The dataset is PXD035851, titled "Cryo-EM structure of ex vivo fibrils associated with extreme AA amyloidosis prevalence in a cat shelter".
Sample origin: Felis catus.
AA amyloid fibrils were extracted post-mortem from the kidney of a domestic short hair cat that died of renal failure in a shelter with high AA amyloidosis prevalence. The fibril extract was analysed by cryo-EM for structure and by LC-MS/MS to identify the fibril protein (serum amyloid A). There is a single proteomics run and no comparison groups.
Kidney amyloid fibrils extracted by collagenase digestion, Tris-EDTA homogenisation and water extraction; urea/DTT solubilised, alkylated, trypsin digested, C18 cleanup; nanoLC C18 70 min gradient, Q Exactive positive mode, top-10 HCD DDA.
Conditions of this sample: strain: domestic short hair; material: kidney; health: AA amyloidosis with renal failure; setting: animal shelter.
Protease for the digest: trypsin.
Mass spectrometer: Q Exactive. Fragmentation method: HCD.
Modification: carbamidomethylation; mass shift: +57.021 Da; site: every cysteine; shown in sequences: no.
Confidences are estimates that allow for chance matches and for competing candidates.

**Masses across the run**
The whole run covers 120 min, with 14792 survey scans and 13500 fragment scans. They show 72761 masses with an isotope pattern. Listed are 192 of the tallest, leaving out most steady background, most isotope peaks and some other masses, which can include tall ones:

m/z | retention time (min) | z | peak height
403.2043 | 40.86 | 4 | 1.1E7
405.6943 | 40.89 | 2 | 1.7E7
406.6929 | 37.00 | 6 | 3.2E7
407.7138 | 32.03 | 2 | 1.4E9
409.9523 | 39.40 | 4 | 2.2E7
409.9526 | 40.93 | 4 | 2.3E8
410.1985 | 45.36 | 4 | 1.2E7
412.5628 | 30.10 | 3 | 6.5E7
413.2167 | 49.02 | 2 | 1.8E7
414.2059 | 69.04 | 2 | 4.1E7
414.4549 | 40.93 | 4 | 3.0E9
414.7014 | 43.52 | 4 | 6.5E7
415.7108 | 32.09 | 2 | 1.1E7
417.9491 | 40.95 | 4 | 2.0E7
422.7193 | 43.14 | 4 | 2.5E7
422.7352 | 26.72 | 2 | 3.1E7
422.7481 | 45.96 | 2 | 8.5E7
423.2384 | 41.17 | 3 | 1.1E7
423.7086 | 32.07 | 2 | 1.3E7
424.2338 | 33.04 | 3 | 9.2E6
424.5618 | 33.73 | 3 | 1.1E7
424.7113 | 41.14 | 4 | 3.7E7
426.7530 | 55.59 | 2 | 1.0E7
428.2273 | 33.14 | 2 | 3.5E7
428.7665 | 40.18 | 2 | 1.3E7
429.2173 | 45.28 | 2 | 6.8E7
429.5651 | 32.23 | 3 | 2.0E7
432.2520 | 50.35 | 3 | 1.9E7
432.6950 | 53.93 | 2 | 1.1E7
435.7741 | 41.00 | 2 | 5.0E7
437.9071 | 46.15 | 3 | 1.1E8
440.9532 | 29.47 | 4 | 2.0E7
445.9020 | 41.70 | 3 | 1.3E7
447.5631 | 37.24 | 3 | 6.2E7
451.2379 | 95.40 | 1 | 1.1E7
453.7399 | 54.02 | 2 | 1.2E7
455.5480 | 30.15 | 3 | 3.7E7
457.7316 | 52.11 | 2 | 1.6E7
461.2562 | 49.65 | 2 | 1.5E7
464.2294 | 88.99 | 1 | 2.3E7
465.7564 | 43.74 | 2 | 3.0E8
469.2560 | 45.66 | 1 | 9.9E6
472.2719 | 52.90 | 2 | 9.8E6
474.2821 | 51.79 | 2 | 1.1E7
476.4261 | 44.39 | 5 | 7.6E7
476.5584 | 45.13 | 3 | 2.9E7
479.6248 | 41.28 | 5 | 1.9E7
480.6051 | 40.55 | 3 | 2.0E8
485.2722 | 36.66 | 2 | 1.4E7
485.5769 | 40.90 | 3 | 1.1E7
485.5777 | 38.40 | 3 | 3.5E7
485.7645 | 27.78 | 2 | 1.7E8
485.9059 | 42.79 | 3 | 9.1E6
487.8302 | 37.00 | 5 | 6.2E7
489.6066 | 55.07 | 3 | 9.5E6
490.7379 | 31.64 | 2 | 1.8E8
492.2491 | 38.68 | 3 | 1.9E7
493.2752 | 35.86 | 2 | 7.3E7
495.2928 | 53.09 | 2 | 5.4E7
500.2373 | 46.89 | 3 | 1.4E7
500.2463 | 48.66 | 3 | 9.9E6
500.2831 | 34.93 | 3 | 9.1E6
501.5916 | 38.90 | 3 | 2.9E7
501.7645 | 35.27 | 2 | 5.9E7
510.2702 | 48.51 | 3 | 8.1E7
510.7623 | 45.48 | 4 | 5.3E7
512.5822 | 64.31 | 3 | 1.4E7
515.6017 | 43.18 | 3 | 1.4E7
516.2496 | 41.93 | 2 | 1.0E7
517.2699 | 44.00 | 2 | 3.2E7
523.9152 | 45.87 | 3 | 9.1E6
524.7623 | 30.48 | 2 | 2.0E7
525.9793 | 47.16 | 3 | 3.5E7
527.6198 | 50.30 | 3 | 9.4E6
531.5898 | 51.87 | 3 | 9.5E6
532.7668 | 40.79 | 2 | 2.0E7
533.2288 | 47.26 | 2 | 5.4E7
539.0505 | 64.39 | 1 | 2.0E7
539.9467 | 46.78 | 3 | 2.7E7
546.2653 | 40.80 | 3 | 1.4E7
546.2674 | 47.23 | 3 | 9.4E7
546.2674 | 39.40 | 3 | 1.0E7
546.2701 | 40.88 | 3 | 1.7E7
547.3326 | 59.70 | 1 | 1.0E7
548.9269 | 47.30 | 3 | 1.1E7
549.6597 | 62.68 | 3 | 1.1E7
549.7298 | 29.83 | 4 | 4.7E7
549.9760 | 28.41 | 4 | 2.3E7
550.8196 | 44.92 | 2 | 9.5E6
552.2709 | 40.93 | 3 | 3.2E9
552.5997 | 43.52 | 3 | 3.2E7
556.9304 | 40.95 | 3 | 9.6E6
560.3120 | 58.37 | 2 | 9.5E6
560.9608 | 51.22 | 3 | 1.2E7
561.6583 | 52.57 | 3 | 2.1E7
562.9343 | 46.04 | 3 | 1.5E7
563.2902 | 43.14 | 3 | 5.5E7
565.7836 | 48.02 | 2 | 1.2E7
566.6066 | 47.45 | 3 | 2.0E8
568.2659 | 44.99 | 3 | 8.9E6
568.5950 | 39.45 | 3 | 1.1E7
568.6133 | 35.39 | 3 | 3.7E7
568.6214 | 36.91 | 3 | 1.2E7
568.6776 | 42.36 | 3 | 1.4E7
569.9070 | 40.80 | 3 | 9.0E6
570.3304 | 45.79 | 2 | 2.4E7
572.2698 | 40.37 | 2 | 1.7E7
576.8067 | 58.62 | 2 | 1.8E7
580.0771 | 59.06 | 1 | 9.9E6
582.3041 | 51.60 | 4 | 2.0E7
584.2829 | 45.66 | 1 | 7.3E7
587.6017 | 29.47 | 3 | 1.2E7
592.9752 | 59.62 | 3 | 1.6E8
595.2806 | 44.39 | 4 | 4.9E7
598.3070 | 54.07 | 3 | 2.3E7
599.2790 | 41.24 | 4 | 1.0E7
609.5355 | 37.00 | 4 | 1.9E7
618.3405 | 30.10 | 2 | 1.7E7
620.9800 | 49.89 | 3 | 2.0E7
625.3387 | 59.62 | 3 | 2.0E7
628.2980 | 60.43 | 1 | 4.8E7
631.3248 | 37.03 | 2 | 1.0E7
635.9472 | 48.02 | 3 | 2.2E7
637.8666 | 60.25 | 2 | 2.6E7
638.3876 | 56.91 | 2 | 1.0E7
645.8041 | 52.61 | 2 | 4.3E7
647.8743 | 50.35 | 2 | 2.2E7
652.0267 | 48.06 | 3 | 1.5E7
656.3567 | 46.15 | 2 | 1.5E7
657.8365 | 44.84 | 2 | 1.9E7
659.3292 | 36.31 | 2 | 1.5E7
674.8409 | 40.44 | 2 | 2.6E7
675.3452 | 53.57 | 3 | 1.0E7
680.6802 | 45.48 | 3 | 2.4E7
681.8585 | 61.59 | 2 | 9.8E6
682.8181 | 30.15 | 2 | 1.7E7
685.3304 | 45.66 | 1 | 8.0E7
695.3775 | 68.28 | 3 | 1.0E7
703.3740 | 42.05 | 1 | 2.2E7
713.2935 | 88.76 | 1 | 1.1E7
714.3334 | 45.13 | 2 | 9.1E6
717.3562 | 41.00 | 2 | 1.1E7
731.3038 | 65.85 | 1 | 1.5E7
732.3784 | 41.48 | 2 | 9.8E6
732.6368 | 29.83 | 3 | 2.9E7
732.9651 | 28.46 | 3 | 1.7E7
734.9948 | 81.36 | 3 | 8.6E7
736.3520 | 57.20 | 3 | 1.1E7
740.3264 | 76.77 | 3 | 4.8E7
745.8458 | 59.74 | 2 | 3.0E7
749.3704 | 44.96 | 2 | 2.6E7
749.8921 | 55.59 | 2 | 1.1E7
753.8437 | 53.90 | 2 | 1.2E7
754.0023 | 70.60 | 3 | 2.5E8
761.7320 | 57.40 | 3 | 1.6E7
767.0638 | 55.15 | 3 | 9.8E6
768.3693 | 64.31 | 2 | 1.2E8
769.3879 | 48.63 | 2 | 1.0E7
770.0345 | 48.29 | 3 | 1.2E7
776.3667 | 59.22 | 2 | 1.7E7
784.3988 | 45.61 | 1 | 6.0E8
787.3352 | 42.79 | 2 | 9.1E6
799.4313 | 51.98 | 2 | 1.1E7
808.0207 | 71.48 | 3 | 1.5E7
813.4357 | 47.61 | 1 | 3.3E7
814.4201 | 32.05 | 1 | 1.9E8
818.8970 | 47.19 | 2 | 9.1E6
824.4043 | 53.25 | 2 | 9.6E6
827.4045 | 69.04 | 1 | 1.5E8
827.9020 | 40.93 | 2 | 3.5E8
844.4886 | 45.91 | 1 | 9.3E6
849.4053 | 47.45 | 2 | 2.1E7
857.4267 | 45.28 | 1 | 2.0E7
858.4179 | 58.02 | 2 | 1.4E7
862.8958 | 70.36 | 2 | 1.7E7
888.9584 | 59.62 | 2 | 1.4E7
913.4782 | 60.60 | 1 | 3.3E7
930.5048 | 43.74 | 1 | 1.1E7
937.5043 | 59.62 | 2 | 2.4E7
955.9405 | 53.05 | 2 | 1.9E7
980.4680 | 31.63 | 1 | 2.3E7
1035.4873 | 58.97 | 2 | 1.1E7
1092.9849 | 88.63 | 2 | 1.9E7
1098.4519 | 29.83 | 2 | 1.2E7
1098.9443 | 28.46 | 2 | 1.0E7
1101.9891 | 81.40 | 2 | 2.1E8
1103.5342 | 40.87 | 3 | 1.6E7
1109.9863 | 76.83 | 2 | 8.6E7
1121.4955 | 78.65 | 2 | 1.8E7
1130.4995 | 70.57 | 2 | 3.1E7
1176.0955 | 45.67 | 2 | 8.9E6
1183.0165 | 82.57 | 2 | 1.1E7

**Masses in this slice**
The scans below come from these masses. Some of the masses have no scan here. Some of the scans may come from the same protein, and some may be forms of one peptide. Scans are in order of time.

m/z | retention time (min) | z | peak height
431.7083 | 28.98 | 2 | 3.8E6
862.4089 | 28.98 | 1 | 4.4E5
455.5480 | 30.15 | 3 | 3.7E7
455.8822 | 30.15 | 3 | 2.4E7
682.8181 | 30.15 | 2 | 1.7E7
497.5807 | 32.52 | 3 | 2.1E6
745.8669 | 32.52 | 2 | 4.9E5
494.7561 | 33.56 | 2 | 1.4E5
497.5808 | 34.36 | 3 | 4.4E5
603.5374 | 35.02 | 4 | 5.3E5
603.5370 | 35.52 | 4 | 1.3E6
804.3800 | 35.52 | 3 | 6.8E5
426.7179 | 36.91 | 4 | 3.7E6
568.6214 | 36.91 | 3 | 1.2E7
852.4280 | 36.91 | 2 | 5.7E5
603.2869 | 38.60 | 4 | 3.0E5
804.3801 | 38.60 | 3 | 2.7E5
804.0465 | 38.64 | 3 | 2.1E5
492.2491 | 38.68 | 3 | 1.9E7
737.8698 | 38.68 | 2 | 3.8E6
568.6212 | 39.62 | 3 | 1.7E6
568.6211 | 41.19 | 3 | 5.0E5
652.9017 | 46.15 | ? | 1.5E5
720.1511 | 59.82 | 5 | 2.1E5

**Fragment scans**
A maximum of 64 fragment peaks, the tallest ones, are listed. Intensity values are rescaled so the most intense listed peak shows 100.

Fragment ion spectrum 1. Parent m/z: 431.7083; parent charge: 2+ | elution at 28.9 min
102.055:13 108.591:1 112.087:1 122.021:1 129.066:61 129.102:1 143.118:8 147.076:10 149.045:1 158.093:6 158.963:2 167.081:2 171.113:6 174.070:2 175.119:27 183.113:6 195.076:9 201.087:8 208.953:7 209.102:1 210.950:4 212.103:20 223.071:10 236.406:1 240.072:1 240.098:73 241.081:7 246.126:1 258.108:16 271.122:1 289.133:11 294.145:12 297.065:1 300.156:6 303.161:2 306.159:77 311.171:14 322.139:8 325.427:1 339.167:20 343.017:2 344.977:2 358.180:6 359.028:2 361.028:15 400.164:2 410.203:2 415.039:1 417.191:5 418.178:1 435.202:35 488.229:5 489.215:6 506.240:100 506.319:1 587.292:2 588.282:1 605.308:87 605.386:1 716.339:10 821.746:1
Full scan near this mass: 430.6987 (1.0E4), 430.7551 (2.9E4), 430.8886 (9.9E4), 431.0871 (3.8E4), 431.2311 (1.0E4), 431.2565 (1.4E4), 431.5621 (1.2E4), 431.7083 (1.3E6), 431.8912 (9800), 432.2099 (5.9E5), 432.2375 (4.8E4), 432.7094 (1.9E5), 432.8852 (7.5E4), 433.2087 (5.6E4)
Explained peaks: a1 = 102.06; imm. R-17 = 112.09; int. VA-28 = 143.12; y1-17 = 158.09; int. VA = 171.11; y1 = 175.12; int. AE = 201.09; b2-18 = 240.10; b2-17 = 241.08; b2 = 258.11; y2-17 = 289.13; int. VAE = 300.16; y5^2 = 303.16; y2 = 306.16; b3-18 = 339.17; y6-18^2 = 358.18; b4-18 = 410.20; y3-18 = 417.19; y3-17 = 418.18; y3 = 435.20; y4-18 = 488.23; y4-17 = 489.22; y4 = 506.24; y5-18 = 587.29; y5-17 = 588.28; y5 = 605.31; y6-17 = 716.34
What it could be: {"EQVAEMR": 0.99}

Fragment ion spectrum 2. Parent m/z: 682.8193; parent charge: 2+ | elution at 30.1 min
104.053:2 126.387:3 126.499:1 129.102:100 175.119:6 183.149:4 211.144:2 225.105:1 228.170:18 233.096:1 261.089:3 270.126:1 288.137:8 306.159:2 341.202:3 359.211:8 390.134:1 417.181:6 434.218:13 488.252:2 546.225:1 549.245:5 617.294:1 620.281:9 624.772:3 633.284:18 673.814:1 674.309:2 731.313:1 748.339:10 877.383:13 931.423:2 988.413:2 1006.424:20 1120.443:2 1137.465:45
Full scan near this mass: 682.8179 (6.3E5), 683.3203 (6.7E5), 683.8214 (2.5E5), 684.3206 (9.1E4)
Explained peaks: imm. M = 104.05; y1 = 175.12; b2-17 = 211.14; b2 = 228.17; int. ME-28 = 233.10; int. ME = 261.09; y2 = 306.16; b3-18 = 341.20; b3 = 359.21; int. MEE = 390.13; y3 = 434.22; b4 = 488.25; y4 = 549.25; b5 = 617.29; y5 = 620.28; y10-17^2 = 624.77; y10^2 = 633.28; precursor-18^2 = 673.81; precursor-17^2 = 674.31; y6-17 = 731.31; y6 = 748.34; y7 = 877.38; b8 = 931.42; y8-18 = 988.41; y8 = 1006.42; y9-17 = 1120.44; y9 = 1137.47
What it could be: {"VKMEEQADQMR": 0.99}

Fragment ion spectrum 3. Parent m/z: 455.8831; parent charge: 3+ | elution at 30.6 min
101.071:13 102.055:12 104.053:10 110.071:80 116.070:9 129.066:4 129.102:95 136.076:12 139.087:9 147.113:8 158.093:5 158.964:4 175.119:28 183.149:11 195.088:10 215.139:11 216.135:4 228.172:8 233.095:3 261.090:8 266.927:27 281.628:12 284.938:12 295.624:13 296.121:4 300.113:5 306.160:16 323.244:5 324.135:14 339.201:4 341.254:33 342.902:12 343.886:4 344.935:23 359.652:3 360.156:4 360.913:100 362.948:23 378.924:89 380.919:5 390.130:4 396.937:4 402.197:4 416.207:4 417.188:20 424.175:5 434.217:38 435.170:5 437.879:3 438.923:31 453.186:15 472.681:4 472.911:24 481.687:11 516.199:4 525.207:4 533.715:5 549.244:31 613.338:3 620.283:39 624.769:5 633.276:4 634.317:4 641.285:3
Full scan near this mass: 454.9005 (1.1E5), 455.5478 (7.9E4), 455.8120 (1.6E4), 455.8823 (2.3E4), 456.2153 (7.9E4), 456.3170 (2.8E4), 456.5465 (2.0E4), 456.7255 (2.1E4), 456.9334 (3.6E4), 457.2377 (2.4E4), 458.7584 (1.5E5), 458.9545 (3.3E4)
Explained peaks: imm. Q = 101.07; imm. E = 102.06; imm. M = 104.05; y1-17 = 158.09; y1 = 175.12; b2 = 228.17; y2 = 306.16; y3-18 = 416.21; y3-17 = 417.19; y3 = 434.22; y4 = 549.24; y5 = 620.28; y10-17^2 = 624.77; y10^2 = 633.28
What it could be: {"VKMEEQADQMR via the M+1 peak": 0.99}

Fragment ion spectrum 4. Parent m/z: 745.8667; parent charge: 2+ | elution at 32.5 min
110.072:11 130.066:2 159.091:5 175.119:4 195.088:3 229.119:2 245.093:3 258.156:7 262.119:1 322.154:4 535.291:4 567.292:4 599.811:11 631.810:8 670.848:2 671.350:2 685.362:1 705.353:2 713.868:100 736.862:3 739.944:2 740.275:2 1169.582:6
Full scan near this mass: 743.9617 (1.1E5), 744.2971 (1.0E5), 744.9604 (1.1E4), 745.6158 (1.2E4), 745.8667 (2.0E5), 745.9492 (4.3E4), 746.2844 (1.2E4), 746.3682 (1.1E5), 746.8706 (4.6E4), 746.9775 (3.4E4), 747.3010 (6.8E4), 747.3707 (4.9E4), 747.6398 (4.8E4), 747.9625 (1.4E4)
Explained peaks: y1 = 175.12; b2 = 229.12; y2-64 = 258.16; y2 = 322.15; y9-64^2 = 535.29; y9^2 = 567.29; y10-64^2 = 599.81; y10^2 = 631.81; y6-64 = 685.36; precursor-64^2 = 713.87; precursor-18^2 = 736.86; b10 = 1169.58
What it could be: {"LDEVREQVAEM[Oxidation]R": 0.90}

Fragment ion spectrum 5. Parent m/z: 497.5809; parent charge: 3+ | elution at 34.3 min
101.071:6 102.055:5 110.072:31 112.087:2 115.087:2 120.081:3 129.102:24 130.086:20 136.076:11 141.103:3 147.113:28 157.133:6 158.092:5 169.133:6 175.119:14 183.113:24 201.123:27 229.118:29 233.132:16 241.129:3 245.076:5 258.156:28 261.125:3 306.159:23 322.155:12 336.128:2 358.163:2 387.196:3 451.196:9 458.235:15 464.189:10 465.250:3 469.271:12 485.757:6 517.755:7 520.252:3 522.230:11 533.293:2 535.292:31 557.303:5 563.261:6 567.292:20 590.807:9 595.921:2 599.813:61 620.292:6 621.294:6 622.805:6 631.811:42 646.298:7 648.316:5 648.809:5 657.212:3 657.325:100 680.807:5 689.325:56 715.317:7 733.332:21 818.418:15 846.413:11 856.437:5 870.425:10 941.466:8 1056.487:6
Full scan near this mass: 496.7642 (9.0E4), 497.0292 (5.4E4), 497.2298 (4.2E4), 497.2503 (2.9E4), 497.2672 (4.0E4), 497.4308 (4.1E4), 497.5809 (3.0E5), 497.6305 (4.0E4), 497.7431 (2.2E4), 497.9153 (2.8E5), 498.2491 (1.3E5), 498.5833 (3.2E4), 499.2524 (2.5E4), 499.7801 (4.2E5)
Same neutral mass as scan 4, at another charge, but 2 min later. The peaks in common include scan 4's b2, y1, y2, y9^2 and y10^2.
Explained peaks: imm. Q = 101.07; imm. E = 102.06; imm. R-17 = 112.09; y1-17 = 158.09; y1 = 175.12; a2 = 201.12; b2 = 229.12; y2-64 = 258.16; y2 = 322.16; b3 = 358.16; y3-64 = 387.20; y3 = 451.20; y4-64 = 458.24; y8-64^2 = 485.76; y8^2 = 517.76; y4 = 522.23; y9-64^2 = 535.29; y5-64 = 557.30; y9^2 = 567.29; y10-64^2 = 599.81; y5 = 621.29; y10-18^2 = 622.81; y10^2 = 631.81; y11-64^2 = 657.33; y11-17^2 = 680.81; y11^2 = 689.33; b7 = 870.43
What it could be: {"LDEVREQVAEM[Oxidation]R": 0.99}

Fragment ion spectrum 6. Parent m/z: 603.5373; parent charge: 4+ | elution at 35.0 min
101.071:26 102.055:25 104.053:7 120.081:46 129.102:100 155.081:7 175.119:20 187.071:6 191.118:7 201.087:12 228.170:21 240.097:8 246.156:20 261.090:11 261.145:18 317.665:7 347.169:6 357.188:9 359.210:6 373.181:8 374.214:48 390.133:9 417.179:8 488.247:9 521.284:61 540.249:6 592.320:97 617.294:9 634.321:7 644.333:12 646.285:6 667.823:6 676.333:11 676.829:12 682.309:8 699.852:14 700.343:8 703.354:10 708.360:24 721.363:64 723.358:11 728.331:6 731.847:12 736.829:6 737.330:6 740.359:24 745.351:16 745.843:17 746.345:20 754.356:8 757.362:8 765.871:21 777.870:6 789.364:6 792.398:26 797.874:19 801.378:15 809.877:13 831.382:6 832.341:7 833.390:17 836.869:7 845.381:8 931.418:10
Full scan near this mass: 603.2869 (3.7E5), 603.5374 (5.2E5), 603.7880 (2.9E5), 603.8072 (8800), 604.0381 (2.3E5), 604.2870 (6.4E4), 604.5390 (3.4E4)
Explained peaks: imm. Q = 101.07; imm. E = 102.06; imm. M = 104.05; imm. F = 120.08; y1 = 175.12; int. AD = 187.07; int. AE = 201.09; b2 = 228.17; y2 = 246.16; int. ME = 261.09; y4^2 = 261.15; int. AFQ = 347.17; y3-17 = 357.19; b3 = 359.21; b6^2 = 373.18; y3 = 374.21; int. MEE = 390.13; y4 = 521.28; b13^3 = 540.25; y5 = 592.32; b5 = 617.29; y11-64^2 = 644.33; y11-17^2 = 667.82; y11^2 = 676.33; y11^2 iso1 = 676.83; y6-18 = 703.35; y12-64^2 = 708.36; y6 = 721.36; y18^3 = 728.33; y12-17^2 = 731.85; b12-18^2 = 736.83; b12-17^2 = 737.33; y12^2 = 740.36; b6 = 745.35; b12^2 = 745.84; b12^2 iso1 = 746.35; y13-64^2 = 765.87; y13-17^2 = 789.36; y7 = 792.40; y13^2 = 797.87; b13^2 = 809.88; y14^2 = 833.39; b14-17^2 = 836.87; b14^2 = 845.38; b8 = 931.42
What it could be: {"VKMEEQADQM[Oxidation]RQQAEAFQAR via the M+1 peak": 0.98}

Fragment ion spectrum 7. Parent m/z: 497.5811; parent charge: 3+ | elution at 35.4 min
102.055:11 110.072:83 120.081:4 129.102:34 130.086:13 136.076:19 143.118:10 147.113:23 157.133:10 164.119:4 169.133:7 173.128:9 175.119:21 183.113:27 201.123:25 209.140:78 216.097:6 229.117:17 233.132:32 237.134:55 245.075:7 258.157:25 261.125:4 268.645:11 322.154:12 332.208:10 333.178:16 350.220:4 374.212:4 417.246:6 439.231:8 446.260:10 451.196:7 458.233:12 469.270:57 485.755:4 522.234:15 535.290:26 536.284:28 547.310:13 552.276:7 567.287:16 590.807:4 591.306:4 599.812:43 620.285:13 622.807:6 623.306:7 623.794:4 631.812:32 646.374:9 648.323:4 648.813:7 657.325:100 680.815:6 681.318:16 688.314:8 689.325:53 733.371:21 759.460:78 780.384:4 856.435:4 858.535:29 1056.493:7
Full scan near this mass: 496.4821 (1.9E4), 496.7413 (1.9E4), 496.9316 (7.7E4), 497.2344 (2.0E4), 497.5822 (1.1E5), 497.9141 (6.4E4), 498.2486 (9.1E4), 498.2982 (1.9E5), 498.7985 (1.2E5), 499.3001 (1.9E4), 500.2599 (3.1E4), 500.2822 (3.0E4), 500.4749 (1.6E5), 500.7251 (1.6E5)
The same precursor as scan 5. Shared peaks include that scan's b2, y1, y2, y3, y4, y9^2, y10^2 and y11^2.
Explained peaks: imm. E = 102.06; y1 = 175.12; a2 = 201.12; b2 = 229.12; y2-64 = 258.16; y2 = 322.15; y3 = 451.20; y4-64 = 458.23; y4 = 522.23; y9-64^2 = 535.29; y9^2 = 567.29; y10-64^2 = 599.81; y10-18^2 = 622.81; y10-18^2 iso1 = 623.31; y10^2 = 631.81; y11-64^2 = 657.33; y11-17^2 = 680.82; y11^2 = 689.33
What it could be: {"LDEVREQVAEM[Oxidation]R": 0.99}
Probably co-isolated: HVLVTLGEK, charge 2, m/z 498.30; its peaks: y1 = 147.11; b2 = 237.13; y3 = 333.18; b3 = 350.22; y4 = 446.26; y5 = 547.31; y6 = 646.37; y7 = 759.46

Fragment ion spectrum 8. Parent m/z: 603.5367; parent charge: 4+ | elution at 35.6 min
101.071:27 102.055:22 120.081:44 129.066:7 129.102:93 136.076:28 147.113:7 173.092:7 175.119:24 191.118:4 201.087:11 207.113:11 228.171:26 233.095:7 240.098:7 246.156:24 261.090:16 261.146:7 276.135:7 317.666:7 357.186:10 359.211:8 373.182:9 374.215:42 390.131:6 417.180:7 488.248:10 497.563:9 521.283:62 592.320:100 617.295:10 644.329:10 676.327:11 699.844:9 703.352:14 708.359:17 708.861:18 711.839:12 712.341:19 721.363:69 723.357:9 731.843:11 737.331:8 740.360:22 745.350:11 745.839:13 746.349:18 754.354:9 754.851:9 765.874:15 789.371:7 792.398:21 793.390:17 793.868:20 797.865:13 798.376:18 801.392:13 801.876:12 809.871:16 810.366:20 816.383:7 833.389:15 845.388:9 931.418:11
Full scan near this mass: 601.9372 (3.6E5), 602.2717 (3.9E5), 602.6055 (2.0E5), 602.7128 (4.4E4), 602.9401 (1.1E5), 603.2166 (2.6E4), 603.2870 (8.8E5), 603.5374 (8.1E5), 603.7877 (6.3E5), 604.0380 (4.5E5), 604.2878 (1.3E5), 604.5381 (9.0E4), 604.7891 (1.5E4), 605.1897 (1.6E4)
Explained peaks: imm. Q = 101.07; imm. E = 102.06; imm. F = 120.08; int. AE-28 = 173.09; y1 = 175.12; int. AE = 201.09; b2 = 228.17; int. ME-28 = 233.10; y2 = 246.16; int. ME = 261.09; y4^2 = 261.15; int. FQ = 276.14; y3-17 = 357.19; b3 = 359.21; b6^2 = 373.18; y3 = 374.22; int. MEE = 390.13; b4 = 488.25; b12^3 = 497.56; y4 = 521.28; y5 = 592.32; b5 = 617.30; y11-64^2 = 644.33; y11^2 = 676.33; y6-18 = 703.35; y12-64^2 = 708.36; y12-64^2 iso1 = 708.86; y6 = 721.36; y12-17^2 = 731.84; b12-17^2 = 737.33; y12^2 = 740.36; b6 = 745.35; b12^2 = 745.84; b6 iso1 = 746.35; y13-64^2 = 765.87; y7 = 792.40; y13^2 = 797.87; b7-18 = 798.38; y14-64^2 = 801.39; b13^2 = 809.87; b13^2 iso1 = 810.37; b7 = 816.38; y14^2 = 833.39; b14^2 = 845.39; b8 = 931.42
What it could be: {"VKMEEQADQM[Oxidation]RQQAEAFQAR via the M+1 peak": 0.98}

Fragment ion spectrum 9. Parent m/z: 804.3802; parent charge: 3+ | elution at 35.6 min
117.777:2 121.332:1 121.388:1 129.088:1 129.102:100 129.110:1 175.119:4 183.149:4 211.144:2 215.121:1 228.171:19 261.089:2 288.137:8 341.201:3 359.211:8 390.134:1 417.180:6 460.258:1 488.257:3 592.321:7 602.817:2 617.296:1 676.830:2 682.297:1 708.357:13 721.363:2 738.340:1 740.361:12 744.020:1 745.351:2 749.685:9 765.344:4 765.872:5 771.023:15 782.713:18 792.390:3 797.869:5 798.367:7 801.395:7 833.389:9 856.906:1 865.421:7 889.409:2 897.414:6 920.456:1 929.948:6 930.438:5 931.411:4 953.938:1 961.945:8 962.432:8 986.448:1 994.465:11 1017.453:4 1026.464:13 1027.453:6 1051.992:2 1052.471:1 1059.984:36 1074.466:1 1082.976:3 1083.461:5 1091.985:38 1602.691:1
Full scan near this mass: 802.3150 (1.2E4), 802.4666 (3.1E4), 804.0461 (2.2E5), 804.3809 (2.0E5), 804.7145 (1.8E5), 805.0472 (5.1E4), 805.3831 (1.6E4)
Explained peaks: y1 = 175.12; b2-17 = 211.14; b2 = 228.17; b3-18 = 341.20; b3 = 359.21; int. MEE = 390.13; a4 = 460.26; b4 = 488.26; y5 = 592.32; y10^2 = 602.82; b5 = 617.30; y12-64^2 = 708.36; y6 = 721.36; y12^2 = 740.36; b6 = 745.35; y13-64^2 = 765.87; y19^3 = 771.02; precursor-64^3 = 782.71; y7 = 792.39; y13^2 = 797.87; precursor-17^3 = 798.37; y14-64^2 = 801.40; y14^2 = 833.39; y15-64^2 = 865.42; y15^2 = 897.41; y8 = 920.46; y16-64^2 = 929.95; b8 = 931.41; y16^2 = 961.95; y17-64^2 = 994.47; y17-18^2 = 1017.45; y17^2 = 1026.46; y18-64^2 = 1059.98; b18-17^2 = 1074.47; b18^2 = 1082.98; y18-17^2 = 1083.46; y18^2 = 1091.99
What it could be: {"VKMEEQADQM[Oxidation]RQQAEAFQAR via the M+1 peak": 0.99}

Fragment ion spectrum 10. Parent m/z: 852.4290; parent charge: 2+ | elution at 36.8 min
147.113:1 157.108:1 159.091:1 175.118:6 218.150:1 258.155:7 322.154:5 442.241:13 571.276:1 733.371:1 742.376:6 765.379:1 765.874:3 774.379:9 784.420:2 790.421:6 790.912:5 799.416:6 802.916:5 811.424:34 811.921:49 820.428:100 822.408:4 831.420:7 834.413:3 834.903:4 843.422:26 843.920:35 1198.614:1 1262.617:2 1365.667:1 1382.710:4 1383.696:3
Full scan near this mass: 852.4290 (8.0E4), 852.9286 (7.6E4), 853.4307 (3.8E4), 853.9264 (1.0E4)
Compared with scan 7, the neutral mass is about 213.12 Da heavier. Recurring here: scan 7's y1 and y2. Moved by the same mass: scan 7's b2 to 442.24 (b4 here).
Explained peaks: y1-18 = 157.11; y1 = 175.12; y2-64 = 258.16; y2 = 322.15; b4 = 442.24; b5 = 571.28; b13^2 = 765.38; precursor-64^2 = 820.43; precursor-18^2 = 843.42; precursor-17^2 = 843.92; y10-64 = 1198.61; y10 = 1262.62; b12-17 = 1365.67; b12 = 1382.71
What it could be: {"GRLDEVREQVAEM[Oxidation]R": 0.90}

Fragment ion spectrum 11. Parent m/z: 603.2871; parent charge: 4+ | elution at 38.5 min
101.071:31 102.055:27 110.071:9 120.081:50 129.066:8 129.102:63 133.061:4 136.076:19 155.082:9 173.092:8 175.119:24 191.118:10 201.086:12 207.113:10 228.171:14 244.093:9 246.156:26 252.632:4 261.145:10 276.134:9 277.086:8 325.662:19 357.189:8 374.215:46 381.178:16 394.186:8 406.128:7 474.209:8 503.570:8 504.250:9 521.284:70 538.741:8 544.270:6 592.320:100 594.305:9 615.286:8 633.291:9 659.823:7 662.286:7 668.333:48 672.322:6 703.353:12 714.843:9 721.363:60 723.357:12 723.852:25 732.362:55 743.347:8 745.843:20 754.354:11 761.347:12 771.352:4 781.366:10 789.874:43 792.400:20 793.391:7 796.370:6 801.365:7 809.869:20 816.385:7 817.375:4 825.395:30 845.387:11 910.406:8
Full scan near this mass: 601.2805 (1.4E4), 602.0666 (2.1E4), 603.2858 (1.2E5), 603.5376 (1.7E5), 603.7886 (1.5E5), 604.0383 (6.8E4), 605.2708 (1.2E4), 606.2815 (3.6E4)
Explained peaks: imm. Q = 101.07; imm. E = 102.06; imm. F = 120.08; int. AE-28 = 173.09; y1 = 175.12; int. AE = 201.09; b2 = 228.17; int. DQ = 244.09; y2 = 246.16; y4^2 = 261.15; int. FQ = 276.13; int. M[Oxidation]E = 277.09; y3 = 374.22; b6^2 = 381.18; int. M[Oxidation]EE = 406.13; b8^2 = 474.21; b4 = 504.25; y4 = 521.28; int. QMRQ = 544.27; y5 = 592.32; y10-17^2 = 594.31; b5-18 = 615.29; b5 = 633.29; y11-17^2 = 659.82; y11^2 = 668.33; y6-18 = 703.35; y6 = 721.36; y12-18^2 = 723.36; y12-17^2 = 723.85; y12^2 = 732.36; b12^2 = 745.84; b6 = 761.35; y13-17^2 = 781.37; y13^2 = 789.87; y7 = 792.40; b13^2 = 809.87; y14-18^2 = 816.39; y14^2 = 825.40; b14^2 = 845.39
What it could be: {"VKM[Oxidation]EEQADQMRQQAEAFQAR": 0.99}

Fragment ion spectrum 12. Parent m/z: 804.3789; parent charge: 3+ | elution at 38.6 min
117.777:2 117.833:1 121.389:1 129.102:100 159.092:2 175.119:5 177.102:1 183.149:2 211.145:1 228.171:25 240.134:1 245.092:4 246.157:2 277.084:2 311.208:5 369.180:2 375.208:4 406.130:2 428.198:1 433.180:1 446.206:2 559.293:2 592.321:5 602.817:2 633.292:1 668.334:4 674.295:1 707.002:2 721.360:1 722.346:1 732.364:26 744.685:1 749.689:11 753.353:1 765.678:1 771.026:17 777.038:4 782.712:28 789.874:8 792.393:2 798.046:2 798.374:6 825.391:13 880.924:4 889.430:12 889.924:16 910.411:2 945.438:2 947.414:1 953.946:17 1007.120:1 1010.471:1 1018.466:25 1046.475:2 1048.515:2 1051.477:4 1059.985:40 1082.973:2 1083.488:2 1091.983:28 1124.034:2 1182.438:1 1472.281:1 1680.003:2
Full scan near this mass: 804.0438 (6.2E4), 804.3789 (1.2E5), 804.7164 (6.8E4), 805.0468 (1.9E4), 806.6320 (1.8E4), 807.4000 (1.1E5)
Explained peaks: y1 = 175.12; b2-17 = 211.15; b2 = 228.17; y2 = 246.16; int. M[Oxidation]E = 277.08; b3-64 = 311.21; b3 = 375.21; int. M[Oxidation]EE = 406.13; y5 = 592.32; y10^2 = 602.82; b5 = 633.29; y11^2 = 668.33; y6 = 721.36; y12^2 = 732.36; y19^3 = 771.03; precursor-64^3 = 782.71; y13^2 = 789.87; y7 = 792.39; precursor-18^3 = 798.05; precursor-17^3 = 798.37; y14^2 = 825.39; y15-17^2 = 880.92; y15^2 = 889.43; y15^2 iso1 = 889.92; b16^2 = 945.44; b8 = 947.41; y16^2 = 953.95; y17^2 = 1018.47; y9 = 1048.52; y18-64^2 = 1059.99; y18-17^2 = 1083.49; y18^2 = 1091.98
What it could be: {"VKM[Oxidation]EEQADQMRQQAEAFQAR via the M+1 peak": 0.99}

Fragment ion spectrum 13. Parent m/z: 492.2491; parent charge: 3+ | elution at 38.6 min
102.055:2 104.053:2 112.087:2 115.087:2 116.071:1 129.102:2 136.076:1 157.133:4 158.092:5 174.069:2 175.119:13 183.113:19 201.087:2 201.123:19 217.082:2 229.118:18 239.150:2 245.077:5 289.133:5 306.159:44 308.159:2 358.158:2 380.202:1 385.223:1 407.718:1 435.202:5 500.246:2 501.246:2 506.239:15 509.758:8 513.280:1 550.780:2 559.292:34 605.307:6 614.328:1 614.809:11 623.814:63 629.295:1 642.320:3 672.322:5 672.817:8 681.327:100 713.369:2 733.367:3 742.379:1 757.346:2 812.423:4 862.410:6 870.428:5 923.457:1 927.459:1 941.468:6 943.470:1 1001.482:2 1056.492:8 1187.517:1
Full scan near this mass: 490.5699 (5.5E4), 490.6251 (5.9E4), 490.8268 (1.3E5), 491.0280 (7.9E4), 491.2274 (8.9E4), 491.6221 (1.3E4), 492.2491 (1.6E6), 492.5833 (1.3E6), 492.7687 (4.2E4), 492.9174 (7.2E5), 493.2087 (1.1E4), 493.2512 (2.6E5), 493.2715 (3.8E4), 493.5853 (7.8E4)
Against scan 4, the neutral mass is about 15.99 Da lighter. Recurring here: that scan's b2 and y1. Shifted by that mass, divided by the ion's charge: that scan's y2 to 306.16, y9^2 to 559.29, y10^2 to 623.81.
Explained peaks: imm. E = 102.06; imm. M = 104.05; imm. R-17 = 112.09; y1-17 = 158.09; y1 = 175.12; int. AE = 201.09; a2 = 201.12; int. DE-28 = 217.08; b2 = 229.12; int. DE = 245.08; y2-17 = 289.13; y2 = 306.16; b3 = 358.16; y3 = 435.20; int. DEVR = 500.25; y8-17^2 = 501.25; y4 = 506.24; y8^2 = 509.76; int. VREQ = 513.28; y9-17^2 = 550.78; y9^2 = 559.29; y5 = 605.31; y10-18^2 = 614.81; y10^2 = 623.81; y11-18^2 = 672.32; y11-17^2 = 672.82; y11^2 = 681.33; y6 = 733.37; b6 = 742.38; y7 = 862.41; b7 = 870.43; y8-17 = 1001.48
What it could be: {"LDEVREQVAEMR": 0.99}

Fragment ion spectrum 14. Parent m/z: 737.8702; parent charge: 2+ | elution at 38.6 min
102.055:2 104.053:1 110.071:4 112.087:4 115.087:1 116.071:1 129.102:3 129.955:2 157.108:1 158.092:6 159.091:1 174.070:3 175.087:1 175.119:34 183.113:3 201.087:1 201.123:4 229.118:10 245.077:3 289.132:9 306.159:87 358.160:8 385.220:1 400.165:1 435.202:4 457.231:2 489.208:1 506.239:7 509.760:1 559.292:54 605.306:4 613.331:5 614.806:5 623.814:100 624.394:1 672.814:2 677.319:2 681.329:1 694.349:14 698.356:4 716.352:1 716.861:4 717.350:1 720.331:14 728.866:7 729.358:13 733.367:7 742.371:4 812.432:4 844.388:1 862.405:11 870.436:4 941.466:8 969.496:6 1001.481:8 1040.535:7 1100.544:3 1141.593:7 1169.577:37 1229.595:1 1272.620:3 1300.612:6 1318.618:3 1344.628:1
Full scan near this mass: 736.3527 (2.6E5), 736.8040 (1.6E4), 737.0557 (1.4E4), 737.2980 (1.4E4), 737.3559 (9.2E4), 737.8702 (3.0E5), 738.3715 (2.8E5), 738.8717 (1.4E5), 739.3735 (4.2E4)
The same neutral mass as scan 13, in a different charge state and at about the same time. Recurring here: that scan's y4, y5, y6, y7, y8^2, y9^2, y10^2 and y11^2.
Explained peaks: imm. E = 102.06; imm. M = 104.05; imm. R-17 = 112.09; y1-18 = 157.11; y1-17 = 158.09; y1 = 175.12; int. AE = 201.09; a2 = 201.12; b2 = 229.12; int. DE = 245.08; y2-17 = 289.13; y2 = 306.16; b3 = 358.16; int. EVR = 385.22; y3 = 435.20; b4 = 457.23; y4-17 = 489.21; y4 = 506.24; y8^2 = 509.76; y9^2 = 559.29; y5 = 605.31; b5 = 613.33; y10-18^2 = 614.81; y10^2 = 623.81; y11-17^2 = 672.81; y11^2 = 681.33; precursor-18^2 = 728.87; precursor-17^2 = 729.36; y6 = 733.37; b6 = 742.37; y7-18 = 844.39; y7 = 862.41; b7 = 870.44; b8 = 969.50; y8-17 = 1001.48; b9 = 1040.54; y9-17 = 1100.54; b10 = 1169.58; y10-17 = 1229.60; a11 = 1272.62; b11 = 1300.61; y11-17 = 1344.63
What it could be: {"LDEVREQVAEMR": 0.99}

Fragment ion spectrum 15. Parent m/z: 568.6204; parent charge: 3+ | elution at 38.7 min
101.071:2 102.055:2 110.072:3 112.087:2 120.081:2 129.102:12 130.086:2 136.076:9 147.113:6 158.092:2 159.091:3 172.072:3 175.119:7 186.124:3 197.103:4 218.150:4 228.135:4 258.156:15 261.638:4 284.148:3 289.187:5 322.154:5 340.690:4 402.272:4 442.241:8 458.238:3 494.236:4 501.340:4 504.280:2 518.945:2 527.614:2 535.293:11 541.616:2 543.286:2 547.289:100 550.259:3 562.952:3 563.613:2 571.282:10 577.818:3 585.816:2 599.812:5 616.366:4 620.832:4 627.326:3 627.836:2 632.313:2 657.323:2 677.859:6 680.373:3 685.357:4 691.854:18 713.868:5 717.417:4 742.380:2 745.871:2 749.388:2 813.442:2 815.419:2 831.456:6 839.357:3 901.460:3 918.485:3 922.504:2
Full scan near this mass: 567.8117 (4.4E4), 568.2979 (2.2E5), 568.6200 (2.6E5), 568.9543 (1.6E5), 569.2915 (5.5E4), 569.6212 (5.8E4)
The same neutral mass as scan 10, in a different charge state, but 2 min later. The peaks in common include scan 10's b4, b5, y1 and y2.
Explained peaks: imm. Q = 101.07; imm. E = 102.06; imm. R-17 = 112.09; y1-17 = 158.09; y1 = 175.12; b2-17 = 197.10; y2-64 = 258.16; y2 = 322.15; b4 = 442.24; y4-64 = 458.24; a5 = 543.29; precursor-64^3 = 547.29; b5 = 571.28; y6-64 = 685.36; b12^2 = 691.85; y12-64^2 = 713.87; y12^2 = 745.87
What it could be: {"GRLDEVREQVAEM[Oxidation]R": 0.90}

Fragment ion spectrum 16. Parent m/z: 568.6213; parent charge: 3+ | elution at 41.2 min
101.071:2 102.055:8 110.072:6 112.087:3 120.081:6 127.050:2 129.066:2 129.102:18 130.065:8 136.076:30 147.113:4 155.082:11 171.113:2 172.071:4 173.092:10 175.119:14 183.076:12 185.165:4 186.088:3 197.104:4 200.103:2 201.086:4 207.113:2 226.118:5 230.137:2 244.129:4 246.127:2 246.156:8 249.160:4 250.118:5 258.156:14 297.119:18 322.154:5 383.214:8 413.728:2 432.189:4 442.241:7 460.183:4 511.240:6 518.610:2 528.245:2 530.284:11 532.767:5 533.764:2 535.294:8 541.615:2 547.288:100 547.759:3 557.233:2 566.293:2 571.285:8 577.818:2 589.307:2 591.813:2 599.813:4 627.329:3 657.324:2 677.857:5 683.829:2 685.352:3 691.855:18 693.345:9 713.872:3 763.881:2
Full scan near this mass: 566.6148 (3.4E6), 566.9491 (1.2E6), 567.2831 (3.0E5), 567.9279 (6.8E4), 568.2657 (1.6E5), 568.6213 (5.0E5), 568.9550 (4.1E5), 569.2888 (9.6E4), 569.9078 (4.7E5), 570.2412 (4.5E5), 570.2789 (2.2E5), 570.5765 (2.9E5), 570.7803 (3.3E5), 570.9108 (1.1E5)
The same neutral mass as scan 10, at another charge, but 4 min later. The peaks in common include that scan's b4, b5, y1 and y2.
Explained peaks: imm. Q = 101.07; imm. E = 102.06; imm. R-17 = 112.09; y1 = 175.12; b2-17 = 197.10; y2-64 = 258.16; y2 = 322.15; b7^2 = 413.73; b4 = 442.24; b9-17^2 = 533.76; precursor-64^3 = 547.29; b5 = 571.29; b10^2 = 591.81; b11^2 = 627.33; b12^2 = 691.86
What it could be: {"GRLDEVREQVAEM[Oxidation]R": 0.90}

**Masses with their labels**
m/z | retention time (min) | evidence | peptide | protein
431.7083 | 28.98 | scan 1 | EQVAEMR | NOP53
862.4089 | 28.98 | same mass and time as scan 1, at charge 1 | EQVAEMR | NOP53
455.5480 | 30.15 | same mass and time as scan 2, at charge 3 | VKMEEQADQMR | NOP53
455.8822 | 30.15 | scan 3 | VKMEEQADQMR via the M+1 peak | NOP53
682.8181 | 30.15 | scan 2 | VKMEEQADQMR | NOP53
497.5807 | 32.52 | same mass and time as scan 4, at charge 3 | LDEVREQVAEM[Oxidation]R | NOP53
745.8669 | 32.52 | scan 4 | LDEVREQVAEM[Oxidation]R | NOP53
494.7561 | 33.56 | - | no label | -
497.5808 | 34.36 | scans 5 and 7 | LDEVREQVAEM[Oxidation]R | NOP53
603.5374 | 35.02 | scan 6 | VKMEEQADQM[Oxidation]RQQAEAFQAR via the M+1 peak | NOP53
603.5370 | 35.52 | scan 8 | VKMEEQADQM[Oxidation]RQQAEAFQAR via the M+1 peak | NOP53
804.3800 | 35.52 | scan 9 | VKMEEQADQM[Oxidation]RQQAEAFQAR via the M+1 peak | NOP53
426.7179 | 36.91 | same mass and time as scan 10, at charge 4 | GRLDEVREQVAEM[Oxidation]R | NOP53
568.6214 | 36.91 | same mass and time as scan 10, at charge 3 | GRLDEVREQVAEM[Oxidation]R | NOP53
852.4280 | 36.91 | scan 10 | GRLDEVREQVAEM[Oxidation]R | NOP53
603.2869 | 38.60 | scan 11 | VKM[Oxidation]EEQADQMRQQAEAFQAR | NOP53
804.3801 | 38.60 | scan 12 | VKM[Oxidation]EEQADQMRQQAEAFQAR via the M+1 peak | NOP53
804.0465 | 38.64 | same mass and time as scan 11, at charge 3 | VKM[Oxidation]EEQADQMRQQAEAFQAR | NOP53
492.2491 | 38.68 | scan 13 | LDEVREQVAEMR | NOP53
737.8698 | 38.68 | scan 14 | LDEVREQVAEMR | NOP53
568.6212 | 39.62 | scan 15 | GRLDEVREQVAEM[Oxidation]R | NOP53
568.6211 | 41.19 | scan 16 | GRLDEVREQVAEM[Oxidation]R | NOP53
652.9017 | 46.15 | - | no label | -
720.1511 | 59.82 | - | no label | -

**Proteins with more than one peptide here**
- Scans 1, 2, 3, 4, 5, 6, 7, 8, 9, 10, 11, 12, 13, 14, 15 and 16: 5 peptides of Apolipoprotein E (NOP53, A0ABI7Y791). These scans cover residues 221-254 of its 293 residues.